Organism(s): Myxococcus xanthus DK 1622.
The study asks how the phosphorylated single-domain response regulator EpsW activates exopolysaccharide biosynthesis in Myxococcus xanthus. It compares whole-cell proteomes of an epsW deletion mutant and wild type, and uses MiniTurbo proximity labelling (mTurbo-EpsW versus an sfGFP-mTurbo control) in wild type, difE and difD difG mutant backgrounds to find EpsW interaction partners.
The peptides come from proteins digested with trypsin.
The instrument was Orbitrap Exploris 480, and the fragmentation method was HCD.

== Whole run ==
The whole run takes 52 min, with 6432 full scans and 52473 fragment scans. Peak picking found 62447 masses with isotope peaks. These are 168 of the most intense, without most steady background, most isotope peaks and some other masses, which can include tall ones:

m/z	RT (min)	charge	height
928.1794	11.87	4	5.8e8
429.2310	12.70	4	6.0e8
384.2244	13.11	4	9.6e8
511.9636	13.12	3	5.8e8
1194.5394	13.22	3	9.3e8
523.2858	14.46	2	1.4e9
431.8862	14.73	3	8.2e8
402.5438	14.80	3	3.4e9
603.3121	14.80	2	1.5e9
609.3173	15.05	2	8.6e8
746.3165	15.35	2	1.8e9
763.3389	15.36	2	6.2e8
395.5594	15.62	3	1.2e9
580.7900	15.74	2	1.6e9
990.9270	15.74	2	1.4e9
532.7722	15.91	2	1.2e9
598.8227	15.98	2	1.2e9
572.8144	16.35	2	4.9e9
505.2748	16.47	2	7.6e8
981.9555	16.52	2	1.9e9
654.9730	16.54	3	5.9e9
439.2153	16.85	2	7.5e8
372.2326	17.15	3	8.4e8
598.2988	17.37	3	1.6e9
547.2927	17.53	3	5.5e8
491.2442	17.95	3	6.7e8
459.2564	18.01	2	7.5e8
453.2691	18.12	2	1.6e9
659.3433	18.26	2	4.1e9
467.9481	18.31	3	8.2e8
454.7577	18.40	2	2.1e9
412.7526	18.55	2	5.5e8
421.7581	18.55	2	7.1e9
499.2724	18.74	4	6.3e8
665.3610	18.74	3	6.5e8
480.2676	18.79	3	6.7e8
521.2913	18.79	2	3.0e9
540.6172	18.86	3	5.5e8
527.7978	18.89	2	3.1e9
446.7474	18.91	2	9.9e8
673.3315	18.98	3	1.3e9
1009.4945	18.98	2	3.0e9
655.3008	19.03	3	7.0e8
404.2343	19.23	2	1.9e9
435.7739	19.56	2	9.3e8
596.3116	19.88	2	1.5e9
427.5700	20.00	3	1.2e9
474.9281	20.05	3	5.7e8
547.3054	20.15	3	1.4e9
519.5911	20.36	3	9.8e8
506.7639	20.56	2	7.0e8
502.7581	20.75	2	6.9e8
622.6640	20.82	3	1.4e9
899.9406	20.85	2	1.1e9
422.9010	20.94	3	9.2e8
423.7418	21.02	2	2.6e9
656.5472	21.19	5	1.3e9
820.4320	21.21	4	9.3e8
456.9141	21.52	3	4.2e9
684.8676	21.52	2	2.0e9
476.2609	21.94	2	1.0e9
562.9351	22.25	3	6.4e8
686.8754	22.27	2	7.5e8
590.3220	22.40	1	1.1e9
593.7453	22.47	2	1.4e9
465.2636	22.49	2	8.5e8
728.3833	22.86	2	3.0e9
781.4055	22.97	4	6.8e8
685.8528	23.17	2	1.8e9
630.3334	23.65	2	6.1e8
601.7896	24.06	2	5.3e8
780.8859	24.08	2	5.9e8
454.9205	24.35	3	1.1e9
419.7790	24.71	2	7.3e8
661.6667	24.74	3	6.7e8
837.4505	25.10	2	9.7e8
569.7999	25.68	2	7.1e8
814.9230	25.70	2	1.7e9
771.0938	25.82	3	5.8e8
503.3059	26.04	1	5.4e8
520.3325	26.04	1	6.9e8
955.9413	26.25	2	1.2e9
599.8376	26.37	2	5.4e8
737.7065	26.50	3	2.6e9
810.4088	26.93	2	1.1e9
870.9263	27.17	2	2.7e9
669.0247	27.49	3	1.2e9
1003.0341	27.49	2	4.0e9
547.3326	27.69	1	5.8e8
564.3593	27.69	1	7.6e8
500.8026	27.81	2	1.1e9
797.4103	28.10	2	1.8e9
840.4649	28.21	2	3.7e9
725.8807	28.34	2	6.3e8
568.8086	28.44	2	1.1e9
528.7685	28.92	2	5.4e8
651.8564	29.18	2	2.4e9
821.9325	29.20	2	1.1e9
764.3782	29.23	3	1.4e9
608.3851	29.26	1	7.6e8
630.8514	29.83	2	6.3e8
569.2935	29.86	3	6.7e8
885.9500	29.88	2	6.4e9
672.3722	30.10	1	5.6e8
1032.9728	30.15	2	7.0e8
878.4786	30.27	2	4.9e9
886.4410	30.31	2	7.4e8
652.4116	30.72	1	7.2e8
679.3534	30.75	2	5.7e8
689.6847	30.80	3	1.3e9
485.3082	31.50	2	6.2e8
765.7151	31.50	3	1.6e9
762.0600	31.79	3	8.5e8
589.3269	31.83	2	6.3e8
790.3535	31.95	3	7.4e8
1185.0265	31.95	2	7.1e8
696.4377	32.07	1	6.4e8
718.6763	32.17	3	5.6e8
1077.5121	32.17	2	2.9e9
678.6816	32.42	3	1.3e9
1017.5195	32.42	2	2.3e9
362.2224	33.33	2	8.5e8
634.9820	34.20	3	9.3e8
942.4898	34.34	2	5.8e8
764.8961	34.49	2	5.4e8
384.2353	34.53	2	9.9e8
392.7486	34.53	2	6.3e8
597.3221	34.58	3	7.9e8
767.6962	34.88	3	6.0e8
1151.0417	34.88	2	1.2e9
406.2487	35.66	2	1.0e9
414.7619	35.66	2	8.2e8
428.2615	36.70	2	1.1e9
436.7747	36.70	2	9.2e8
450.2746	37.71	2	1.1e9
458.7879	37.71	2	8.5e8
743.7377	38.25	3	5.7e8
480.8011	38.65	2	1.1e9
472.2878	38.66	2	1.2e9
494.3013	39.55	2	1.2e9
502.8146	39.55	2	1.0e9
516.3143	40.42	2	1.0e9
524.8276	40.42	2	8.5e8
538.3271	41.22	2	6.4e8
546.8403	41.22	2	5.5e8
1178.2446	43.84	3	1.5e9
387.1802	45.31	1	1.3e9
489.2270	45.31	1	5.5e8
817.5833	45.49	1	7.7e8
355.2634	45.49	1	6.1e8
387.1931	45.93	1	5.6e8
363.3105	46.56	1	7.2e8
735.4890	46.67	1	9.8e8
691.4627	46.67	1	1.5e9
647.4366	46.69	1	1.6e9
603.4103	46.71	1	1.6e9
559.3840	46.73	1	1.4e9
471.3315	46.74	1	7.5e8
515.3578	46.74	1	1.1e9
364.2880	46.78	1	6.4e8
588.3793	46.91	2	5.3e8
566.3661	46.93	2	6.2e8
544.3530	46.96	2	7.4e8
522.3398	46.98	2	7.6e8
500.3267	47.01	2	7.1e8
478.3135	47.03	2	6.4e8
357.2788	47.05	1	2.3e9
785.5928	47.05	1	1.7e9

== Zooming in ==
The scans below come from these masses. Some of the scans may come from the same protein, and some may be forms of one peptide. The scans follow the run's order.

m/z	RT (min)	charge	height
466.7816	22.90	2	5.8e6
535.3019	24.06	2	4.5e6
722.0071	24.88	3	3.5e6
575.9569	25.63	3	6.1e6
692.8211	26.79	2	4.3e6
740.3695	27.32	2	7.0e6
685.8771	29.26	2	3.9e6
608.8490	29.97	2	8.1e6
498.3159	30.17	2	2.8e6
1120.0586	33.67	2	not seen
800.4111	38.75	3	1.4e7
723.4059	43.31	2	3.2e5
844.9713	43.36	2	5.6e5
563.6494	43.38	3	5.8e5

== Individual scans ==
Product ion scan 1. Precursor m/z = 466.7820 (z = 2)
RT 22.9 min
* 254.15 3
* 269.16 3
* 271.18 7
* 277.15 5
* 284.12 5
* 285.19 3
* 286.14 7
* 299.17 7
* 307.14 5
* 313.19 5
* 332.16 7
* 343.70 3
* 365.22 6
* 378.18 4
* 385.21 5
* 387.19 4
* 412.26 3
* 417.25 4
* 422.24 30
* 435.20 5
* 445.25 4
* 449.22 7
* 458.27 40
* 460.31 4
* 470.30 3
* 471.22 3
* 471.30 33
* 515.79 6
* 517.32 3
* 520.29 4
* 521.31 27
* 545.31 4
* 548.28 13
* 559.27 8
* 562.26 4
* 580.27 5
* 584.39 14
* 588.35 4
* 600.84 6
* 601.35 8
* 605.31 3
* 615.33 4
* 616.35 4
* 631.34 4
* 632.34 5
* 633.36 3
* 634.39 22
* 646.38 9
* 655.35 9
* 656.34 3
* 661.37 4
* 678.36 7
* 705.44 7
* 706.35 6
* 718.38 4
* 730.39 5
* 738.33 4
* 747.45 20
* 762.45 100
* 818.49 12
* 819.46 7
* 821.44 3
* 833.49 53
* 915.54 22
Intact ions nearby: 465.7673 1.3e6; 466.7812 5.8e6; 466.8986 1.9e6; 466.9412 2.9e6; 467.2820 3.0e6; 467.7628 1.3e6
Peptide call: VAGALVGFAK
Confidence: 0.99
Protein: O-antigen biosynthesis protein RfbC (rfbC, Q50864)
Assignments:
- a4, 271.18
- b4, 299.17
- internal-AGAL, 313.19
- y3, 365.22
- b5, 412.26
- y9^2+, 417.25
- y4, 422.24
- y5, 521.31
- y6, 634.39
- y7, 705.44
- y8, 762.45
- y9, 833.49

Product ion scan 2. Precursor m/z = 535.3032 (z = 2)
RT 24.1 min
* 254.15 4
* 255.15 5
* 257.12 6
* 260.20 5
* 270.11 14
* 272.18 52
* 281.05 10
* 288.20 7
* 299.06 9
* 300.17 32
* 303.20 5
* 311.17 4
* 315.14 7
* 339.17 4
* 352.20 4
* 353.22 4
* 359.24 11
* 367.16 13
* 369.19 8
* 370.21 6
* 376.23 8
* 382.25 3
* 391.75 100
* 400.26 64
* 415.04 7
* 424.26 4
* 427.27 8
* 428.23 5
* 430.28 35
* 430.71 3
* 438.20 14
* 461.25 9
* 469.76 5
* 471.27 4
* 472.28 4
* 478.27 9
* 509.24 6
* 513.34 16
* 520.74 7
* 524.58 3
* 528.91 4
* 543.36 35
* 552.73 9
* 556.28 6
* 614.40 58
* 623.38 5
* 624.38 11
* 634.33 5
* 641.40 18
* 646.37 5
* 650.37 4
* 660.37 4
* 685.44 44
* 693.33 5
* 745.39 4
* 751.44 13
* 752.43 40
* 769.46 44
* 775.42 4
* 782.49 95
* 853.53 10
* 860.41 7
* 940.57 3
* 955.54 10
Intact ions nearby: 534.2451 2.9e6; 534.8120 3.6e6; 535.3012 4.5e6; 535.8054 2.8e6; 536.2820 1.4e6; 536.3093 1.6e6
Peptide call: ESAPAALAALR
Confidence: 0.99
Protein: O-antigen biosynthesis protein RfbC (rfbC, Q50864)
Assignments:
- b3-H2O, 270.11
- y2, 288.20
- internal-APAA, 311.17
- internal-PAAL, 353.22
- y3, 359.24
- b4-H2O, 367.16
- y8^2+, 391.75
- internal-PAALA, 424.26
- y9^2+, 427.27
- y4, 430.28
- b5-H2O, 438.20
- b6-H2O, 509.24
- y5, 543.36
- y6, 614.40
- y7, 685.44
- y8, 782.49
- y9, 853.53

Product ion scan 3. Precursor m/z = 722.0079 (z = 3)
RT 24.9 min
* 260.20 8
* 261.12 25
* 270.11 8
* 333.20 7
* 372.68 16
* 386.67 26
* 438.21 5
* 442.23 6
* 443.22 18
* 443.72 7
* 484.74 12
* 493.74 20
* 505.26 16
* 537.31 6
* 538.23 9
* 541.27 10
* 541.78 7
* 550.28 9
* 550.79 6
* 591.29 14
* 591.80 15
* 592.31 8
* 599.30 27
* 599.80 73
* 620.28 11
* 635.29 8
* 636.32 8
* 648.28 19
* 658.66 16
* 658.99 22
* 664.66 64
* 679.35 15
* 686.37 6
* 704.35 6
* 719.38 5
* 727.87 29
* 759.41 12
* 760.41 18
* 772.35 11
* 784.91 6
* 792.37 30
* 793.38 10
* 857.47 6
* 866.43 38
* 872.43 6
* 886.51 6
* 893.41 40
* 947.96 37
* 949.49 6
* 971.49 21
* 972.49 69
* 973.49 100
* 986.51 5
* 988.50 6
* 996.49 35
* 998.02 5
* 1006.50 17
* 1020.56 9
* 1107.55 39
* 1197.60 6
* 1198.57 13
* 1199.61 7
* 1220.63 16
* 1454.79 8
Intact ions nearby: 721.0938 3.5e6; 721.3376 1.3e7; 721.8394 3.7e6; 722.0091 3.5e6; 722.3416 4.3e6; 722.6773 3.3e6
Peptide call: GDPYYNPHLTLTATDC[Carbamidomethyl]GLR
Confidence: 0.99
Protein: O-antigen biosynthesis protein RfbC (rfbC, Q50864)
Assignments:
- b3, 270.11
- y8-H2O^2+, 438.21
- y4, 505.26
- internal-PYYN, 538.23
- y5, 620.28
- y17^3+, 664.66
- y12^2+, 679.35
- y13^2+, 727.87
- y7, 792.37
- y15^2+, 866.43
- y8, 893.41
- y16^2+, 947.96
- y17^2+, 996.49
- y9, 1006.50
- y10, 1107.55
- y11, 1220.63

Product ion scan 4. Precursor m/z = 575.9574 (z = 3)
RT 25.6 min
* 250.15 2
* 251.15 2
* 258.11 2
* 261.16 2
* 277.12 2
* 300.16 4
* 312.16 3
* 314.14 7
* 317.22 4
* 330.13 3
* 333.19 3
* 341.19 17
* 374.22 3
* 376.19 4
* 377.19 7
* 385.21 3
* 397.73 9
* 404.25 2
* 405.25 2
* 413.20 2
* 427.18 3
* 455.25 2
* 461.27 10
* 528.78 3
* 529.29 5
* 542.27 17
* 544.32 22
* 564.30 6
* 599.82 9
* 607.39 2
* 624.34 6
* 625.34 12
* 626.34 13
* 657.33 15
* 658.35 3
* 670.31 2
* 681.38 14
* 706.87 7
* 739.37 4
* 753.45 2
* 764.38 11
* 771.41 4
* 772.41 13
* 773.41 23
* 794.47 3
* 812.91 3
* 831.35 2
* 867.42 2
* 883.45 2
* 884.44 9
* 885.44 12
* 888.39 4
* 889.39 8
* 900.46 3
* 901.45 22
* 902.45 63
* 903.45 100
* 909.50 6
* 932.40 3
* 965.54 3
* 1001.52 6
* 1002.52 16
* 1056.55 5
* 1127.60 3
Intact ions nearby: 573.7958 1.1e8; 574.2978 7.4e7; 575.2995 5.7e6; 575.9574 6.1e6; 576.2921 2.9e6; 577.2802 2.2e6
Peptide call: TPDVDAAFDIHGIQAR
Confidence: 0.99
Protein: PatA-like N-terminal domain-containing protein (MXAN_2693, Q1D8W3)
Assignments:
- internal-DAA, 258.11
- internal-PDV, 312.16
- b3, 314.14
- internal-DVD, 330.13
- y6^2+, 341.19
- y3, 374.22
- internal-FDI, 376.19
- a4, 385.21
- y7^2+, 397.73
- b4, 413.20
- internal-PDVD, 427.18
- y8^2+, 455.25
- y9^2+, 528.78
- y15^3+, 542.27
- y5, 544.32
- y10^2+, 564.30
- y11^2+, 599.82
- y12^2+, 657.33
- b7, 670.31
- y6, 681.38
- y13^2+, 706.87
- y14^2+, 764.38
- y7, 794.47
- y15^2+, 812.91
- y8, 909.50
- b9, 932.40
- y9, 1056.55
- y10, 1127.60

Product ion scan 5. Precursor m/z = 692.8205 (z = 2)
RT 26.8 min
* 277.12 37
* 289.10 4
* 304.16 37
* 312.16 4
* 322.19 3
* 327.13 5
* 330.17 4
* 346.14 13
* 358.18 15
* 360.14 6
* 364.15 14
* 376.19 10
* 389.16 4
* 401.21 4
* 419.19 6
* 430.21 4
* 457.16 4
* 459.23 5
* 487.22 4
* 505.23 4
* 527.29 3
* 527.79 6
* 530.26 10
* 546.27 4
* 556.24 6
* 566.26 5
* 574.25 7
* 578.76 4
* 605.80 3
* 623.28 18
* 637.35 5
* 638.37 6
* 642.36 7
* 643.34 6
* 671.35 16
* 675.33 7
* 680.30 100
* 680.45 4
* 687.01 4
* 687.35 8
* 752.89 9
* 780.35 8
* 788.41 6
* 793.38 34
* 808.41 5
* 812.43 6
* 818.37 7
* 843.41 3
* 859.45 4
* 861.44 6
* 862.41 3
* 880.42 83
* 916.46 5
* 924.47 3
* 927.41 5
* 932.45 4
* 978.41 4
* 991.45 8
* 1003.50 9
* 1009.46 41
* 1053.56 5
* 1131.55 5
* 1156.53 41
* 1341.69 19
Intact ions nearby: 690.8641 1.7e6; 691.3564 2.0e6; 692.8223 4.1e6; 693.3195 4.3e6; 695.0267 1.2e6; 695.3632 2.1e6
Peptide call: EVFESLGGFDER
Confidence: 0.99
Protein: O-antigen biosynthesis protein RfbC (rfbC, Q50864)
Assignments:
- internal-FE, 277.12
- y2, 304.16
- internal-FES-H2O, 346.14
- b3-H2O, 358.18
- internal-FES, 364.15
- b3, 376.19
- y3, 419.19
- b4-H2O, 487.22
- b4, 505.23
- y4, 566.26
- b5-H2O, 574.25
- y10^2+, 578.76
- y5, 623.28
- y6, 680.30
- y7, 793.38
- y8-H2O, 862.41
- y8, 880.42
- y9-H2O, 991.45
- y9, 1009.46
- y10, 1156.53

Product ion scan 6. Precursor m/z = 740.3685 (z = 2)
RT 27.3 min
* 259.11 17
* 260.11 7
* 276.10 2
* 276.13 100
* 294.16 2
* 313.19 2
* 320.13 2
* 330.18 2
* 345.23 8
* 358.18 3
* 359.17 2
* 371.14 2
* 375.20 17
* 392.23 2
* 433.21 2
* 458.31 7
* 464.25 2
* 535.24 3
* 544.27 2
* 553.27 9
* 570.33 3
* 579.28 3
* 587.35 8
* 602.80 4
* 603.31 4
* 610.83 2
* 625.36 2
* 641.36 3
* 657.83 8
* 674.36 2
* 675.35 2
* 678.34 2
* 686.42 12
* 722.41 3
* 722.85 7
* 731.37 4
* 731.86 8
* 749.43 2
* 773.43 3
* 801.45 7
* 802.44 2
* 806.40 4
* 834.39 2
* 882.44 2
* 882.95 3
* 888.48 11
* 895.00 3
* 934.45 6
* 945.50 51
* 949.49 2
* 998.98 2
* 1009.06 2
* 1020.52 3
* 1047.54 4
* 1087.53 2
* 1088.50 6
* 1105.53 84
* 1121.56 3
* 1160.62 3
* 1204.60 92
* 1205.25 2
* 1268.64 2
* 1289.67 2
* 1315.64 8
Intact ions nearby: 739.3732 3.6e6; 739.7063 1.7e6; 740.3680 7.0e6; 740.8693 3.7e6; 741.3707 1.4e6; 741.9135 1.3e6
Peptide call: FQVC[Carbamidomethyl]GSDVELGLR
Confidence: 0.99
Protein: O-antigen biosynthesis protein RfbC (rfbC, Q50864)
Assignments:
- b2-NH3, 259.11
- internal-VC[Carbamidomethyl], 260.11
- b2, 276.13
- y3, 345.23
- b3-NH3, 358.18
- b3, 375.20
- y4, 458.31
- y9-H2O^2+, 464.25
- b4, 535.24
- y10-H2O^2+, 544.27
- y10^2+, 553.27
- y5-NH3, 570.33
- y5, 587.35
- y11^2+, 602.80
- y12-H2O^2+, 657.83
- y6, 686.42
- parent-NH3^2+, 731.86
- y7, 801.45
- y8, 888.48
- y9, 945.50
- y10-H2O, 1087.53
- y10-NH3, 1088.50
- y10, 1105.53
- y11, 1204.60
- y12-NH3, 1315.64

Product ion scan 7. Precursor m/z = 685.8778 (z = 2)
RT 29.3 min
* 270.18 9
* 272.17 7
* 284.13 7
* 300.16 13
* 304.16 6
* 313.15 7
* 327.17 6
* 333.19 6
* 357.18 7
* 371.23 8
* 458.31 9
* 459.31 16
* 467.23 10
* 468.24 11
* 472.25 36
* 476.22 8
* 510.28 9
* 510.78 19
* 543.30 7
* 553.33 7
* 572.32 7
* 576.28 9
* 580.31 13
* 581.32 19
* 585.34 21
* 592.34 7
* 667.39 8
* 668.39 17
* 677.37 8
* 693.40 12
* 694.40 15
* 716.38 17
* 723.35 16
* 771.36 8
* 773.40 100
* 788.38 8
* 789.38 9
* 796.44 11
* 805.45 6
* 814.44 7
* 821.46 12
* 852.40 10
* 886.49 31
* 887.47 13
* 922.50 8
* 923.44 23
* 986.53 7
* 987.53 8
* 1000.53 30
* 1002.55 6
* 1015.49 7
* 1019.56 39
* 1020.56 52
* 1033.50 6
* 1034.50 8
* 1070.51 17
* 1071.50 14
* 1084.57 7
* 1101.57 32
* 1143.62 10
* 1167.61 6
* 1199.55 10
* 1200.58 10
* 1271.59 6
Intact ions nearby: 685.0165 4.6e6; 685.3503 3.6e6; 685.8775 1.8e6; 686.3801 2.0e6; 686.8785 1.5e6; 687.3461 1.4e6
Peptide call: GLVTNLGMLPAER
Confidence: 0.99
Protein: O-antigen biosynthesis protein RfbC (rfbC, Q50864)
Assignments:
- b3, 270.18
- y2, 304.16
- b4, 371.23
- y4, 472.25
- y5, 585.34
- parent-NH3^2+, 677.37
- y6, 716.38
- y7, 773.40
- y8, 886.49
- y9, 1000.53
- y10, 1101.57
Further peaks fit a co-eluting peptide: MDKTPGGTPFPTQLLYER, charge 3, m/z 684.34; its peaks: b4 476.22, y4 580.31, y5 693.40, y6 821.46, y7 922.50, y8 1019.56

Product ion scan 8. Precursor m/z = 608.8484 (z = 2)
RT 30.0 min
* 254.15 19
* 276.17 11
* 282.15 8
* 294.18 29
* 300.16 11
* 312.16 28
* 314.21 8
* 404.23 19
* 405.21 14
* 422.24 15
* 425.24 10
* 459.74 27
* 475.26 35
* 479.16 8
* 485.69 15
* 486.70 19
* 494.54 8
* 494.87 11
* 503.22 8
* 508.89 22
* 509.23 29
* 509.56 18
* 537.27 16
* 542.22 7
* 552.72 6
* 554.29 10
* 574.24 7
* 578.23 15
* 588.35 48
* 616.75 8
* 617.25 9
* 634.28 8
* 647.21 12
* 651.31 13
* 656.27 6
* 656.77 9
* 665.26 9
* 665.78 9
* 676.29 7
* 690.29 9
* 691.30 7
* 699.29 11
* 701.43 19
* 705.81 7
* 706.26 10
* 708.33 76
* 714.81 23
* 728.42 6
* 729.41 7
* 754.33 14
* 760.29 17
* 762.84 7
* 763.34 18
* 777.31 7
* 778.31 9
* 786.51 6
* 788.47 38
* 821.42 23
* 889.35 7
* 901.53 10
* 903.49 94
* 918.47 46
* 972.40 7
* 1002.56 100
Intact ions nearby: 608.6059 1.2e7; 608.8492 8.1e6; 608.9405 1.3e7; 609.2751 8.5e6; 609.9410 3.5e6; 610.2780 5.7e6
Peptide call: TLVDSLLAQTR
Confidence: 0.99
Protein: O-antigen biosynthesis protein RfbC (rfbC, Q50864)
Assignments:
- y2, 276.17
- b3, 314.21
- y3, 404.23
- y4, 475.26
- y5, 588.35
- y6, 701.43
- y7, 788.47
- y8, 903.49
- y9, 1002.56

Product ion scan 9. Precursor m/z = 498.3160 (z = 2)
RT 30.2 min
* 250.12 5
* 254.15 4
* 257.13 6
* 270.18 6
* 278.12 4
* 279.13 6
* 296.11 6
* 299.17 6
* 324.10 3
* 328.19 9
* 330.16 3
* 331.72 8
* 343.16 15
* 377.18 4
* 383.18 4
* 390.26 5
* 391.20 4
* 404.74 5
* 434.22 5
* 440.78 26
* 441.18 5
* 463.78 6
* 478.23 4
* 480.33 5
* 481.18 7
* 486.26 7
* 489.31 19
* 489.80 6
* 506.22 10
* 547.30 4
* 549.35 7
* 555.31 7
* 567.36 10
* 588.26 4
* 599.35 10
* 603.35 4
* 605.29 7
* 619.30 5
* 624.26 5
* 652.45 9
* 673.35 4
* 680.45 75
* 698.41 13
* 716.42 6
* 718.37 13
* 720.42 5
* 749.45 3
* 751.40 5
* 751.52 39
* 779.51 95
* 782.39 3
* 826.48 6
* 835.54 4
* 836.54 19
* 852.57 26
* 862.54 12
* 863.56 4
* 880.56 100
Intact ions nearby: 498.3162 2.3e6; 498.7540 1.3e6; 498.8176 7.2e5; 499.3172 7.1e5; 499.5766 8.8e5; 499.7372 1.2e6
Peptide call: RPLISLVTP
Confidence: 0.95
Protein: O-antigen biosynthesis protein RfbC (rfbC, Q50864)
Assignments:
- b6-H2O^2+, 331.72
- b7^2+, 390.26
- b8^2+, 440.78
- b4, 480.33
- parent-H2O^2+, 489.31
- parent-NH3^2+, 489.80
- b5-H2O, 549.35
- b5, 567.36
- a6, 652.45
- b6, 680.45
- b7, 779.51
- a8, 852.57
- b8-H2O, 862.54
- b8, 880.56

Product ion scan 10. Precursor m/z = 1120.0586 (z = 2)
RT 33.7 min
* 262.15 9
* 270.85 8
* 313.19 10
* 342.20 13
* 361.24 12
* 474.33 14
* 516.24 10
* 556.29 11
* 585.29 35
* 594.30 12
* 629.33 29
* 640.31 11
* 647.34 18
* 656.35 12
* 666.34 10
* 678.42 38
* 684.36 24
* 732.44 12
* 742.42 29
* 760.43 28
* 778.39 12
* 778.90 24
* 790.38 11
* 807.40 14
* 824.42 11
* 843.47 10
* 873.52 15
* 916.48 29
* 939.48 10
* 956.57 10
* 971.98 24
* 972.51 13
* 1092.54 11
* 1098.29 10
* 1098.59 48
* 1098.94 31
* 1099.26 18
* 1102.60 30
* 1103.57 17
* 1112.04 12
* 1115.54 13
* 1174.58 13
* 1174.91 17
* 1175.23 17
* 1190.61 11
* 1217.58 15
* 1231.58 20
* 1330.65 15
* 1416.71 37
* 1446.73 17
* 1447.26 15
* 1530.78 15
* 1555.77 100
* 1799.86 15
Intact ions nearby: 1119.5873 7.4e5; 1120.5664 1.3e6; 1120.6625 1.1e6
Peptide call: LVEVDGAPQVEADPVAEMLEK
Confidence: 0.90
Protein: PatA-like N-terminal domain-containing protein (MXAN_2693, Q1D8W3)
Assignments:
- b3, 342.20
- b5, 556.29
- b7-H2O, 666.34
- b7, 684.36
- y14^2+, 778.39
- y8, 916.48
- b12-H2O, 1190.61
- y11, 1231.58
- y12, 1330.65
- y14, 1555.77

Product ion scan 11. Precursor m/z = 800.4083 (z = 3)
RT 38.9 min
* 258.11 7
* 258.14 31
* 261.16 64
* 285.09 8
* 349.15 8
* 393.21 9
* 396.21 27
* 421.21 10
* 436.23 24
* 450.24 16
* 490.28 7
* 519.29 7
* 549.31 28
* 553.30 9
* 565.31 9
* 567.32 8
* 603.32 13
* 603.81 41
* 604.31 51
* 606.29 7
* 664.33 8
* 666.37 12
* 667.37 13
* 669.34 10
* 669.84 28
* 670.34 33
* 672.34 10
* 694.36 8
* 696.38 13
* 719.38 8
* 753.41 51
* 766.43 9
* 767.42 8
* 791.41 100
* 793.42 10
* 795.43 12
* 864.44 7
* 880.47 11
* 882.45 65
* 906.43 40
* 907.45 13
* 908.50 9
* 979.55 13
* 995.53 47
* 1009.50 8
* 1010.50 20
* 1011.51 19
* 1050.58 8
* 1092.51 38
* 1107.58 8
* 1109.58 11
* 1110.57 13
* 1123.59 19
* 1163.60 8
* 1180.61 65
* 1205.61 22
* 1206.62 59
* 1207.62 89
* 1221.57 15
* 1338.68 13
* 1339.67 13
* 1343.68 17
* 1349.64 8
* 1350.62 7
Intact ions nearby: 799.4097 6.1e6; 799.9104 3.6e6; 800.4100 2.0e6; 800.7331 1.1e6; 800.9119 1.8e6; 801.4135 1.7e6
Peptide call: ELGPAVEVLAAGAEWDPEAYGVR
Confidence: 0.90
Protein: O-antigen biosynthesis protein RfbC (rfbC, Q50864)
Assignments:
- y7^2+, 396.21
- b5-H2O, 450.24
- b6-H2O, 549.31
- y5, 565.31
- b6, 567.32
- y6, 694.36
- y7, 791.41
- b8, 795.43
- y8, 906.43
- b9, 908.50
- b10, 979.55
- b11, 1050.58
- y9, 1092.51
- y10, 1221.57
- y12, 1349.64

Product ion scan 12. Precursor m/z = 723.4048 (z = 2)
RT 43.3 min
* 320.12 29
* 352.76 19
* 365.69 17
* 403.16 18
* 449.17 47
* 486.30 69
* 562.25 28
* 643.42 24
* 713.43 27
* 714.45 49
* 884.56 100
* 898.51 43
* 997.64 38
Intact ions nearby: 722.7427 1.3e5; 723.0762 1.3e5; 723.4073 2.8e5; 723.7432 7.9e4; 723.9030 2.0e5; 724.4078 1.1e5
Peptide call: N[Deamidated]GFELGLAALAQLK
Confidence: 0.85
Protein: O-antigen biosynthesis protein RfbC (rfbC, Q50864)
Assignments:
- b3, 320.12
- b4, 449.17
- b5, 562.25
- y6, 643.42
- y7, 714.45
- y9, 884.56
- y10, 997.64

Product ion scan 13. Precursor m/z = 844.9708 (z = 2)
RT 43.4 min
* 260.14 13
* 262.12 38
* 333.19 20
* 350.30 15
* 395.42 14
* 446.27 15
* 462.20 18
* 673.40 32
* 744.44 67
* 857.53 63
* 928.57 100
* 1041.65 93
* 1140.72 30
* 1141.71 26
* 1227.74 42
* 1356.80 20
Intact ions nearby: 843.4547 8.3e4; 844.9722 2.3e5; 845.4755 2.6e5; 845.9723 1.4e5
Peptide call: FNAESVLALANLLGTR
Confidence: 0.99
Protein: O-antigen biosynthesis protein RfbC (rfbC, Q50864)
Assignments:
- b2, 262.12
- y3, 333.19
- y4, 446.27
- b4, 462.20
- y6, 673.40
- y7, 744.44
- y8, 857.53
- y9, 928.57
- y10, 1041.65
- y11, 1140.72
- y12, 1227.74
- y13, 1356.80

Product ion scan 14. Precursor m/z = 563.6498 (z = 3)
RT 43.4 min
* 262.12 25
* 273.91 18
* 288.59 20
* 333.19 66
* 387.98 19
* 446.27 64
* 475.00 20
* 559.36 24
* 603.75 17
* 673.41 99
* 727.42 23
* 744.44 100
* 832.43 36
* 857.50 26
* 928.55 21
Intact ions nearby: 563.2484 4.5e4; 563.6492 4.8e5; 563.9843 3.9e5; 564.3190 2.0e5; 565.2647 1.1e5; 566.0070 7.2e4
The same neutral mass as scan 13, in a different charge state and at about the same time. Recurring here: that scan's b2, y3, y4, y6, y7 and y9.
Peptide call: FNAESVLALANLLGTR
Confidence: 0.99
Protein: O-antigen biosynthesis protein RfbC (rfbC, Q50864)
Assignments:
- b2, 262.12
- y3, 333.19
- y4, 446.27
- y5, 559.36
- y6, 673.41
- y7-NH3, 727.42
- y7, 744.44
- b8, 832.43
- y9, 928.55

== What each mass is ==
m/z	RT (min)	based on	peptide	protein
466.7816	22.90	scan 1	VAGALVGFAK	rfbC
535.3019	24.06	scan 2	ESAPAALAALR	rfbC
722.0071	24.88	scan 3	GDPYYNPHLTLTATDC[Carbamidomethyl]GLR	rfbC
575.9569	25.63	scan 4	TPDVDAAFDIHGIQAR	PatA-like N-terminal domain-containing protein (Q1D8W3)
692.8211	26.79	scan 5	EVFESLGGFDER	rfbC
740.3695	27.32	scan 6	FQVC[Carbamidomethyl]GSDVELGLR	rfbC
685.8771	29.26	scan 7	GLVTNLGMLPAER	rfbC
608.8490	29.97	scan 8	TLVDSLLAQTR	rfbC
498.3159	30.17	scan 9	RPLISLVTP	rfbC
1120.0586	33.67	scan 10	LVEVDGAPQVEADPVAEMLEK	PatA-like N-terminal domain-containing protein (Q1D8W3)
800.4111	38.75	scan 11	ELGPAVEVLAAGAEWDPEAYGVR	rfbC
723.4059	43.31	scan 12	N[Deamidated]GFELGLAALAQLK	rfbC
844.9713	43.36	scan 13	FNAESVLALANLLGTR	rfbC
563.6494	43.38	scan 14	FNAESVLALANLLGTR	rfbC

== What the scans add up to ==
- Scans 1, 2, 3, 5, 6, 7, 8, 9, 11, 12, 13 and 14: 11 peptides of O-antigen biosynthesis protein RfbC (rfbC, Q50864). These scans cover residues 174-183, 266-281, 318-326, 591-601, 750-774, 823-841, 896-906, 1100-1113 and 1115-1150 of its 1275 residues.
- Scans 4 and 10: 2 peptides of PatA-like N-terminal domain-containing protein (MXAN_2693, Q1D8W3). These scans cover residues 83-98 and 224-244 of its 361 residues.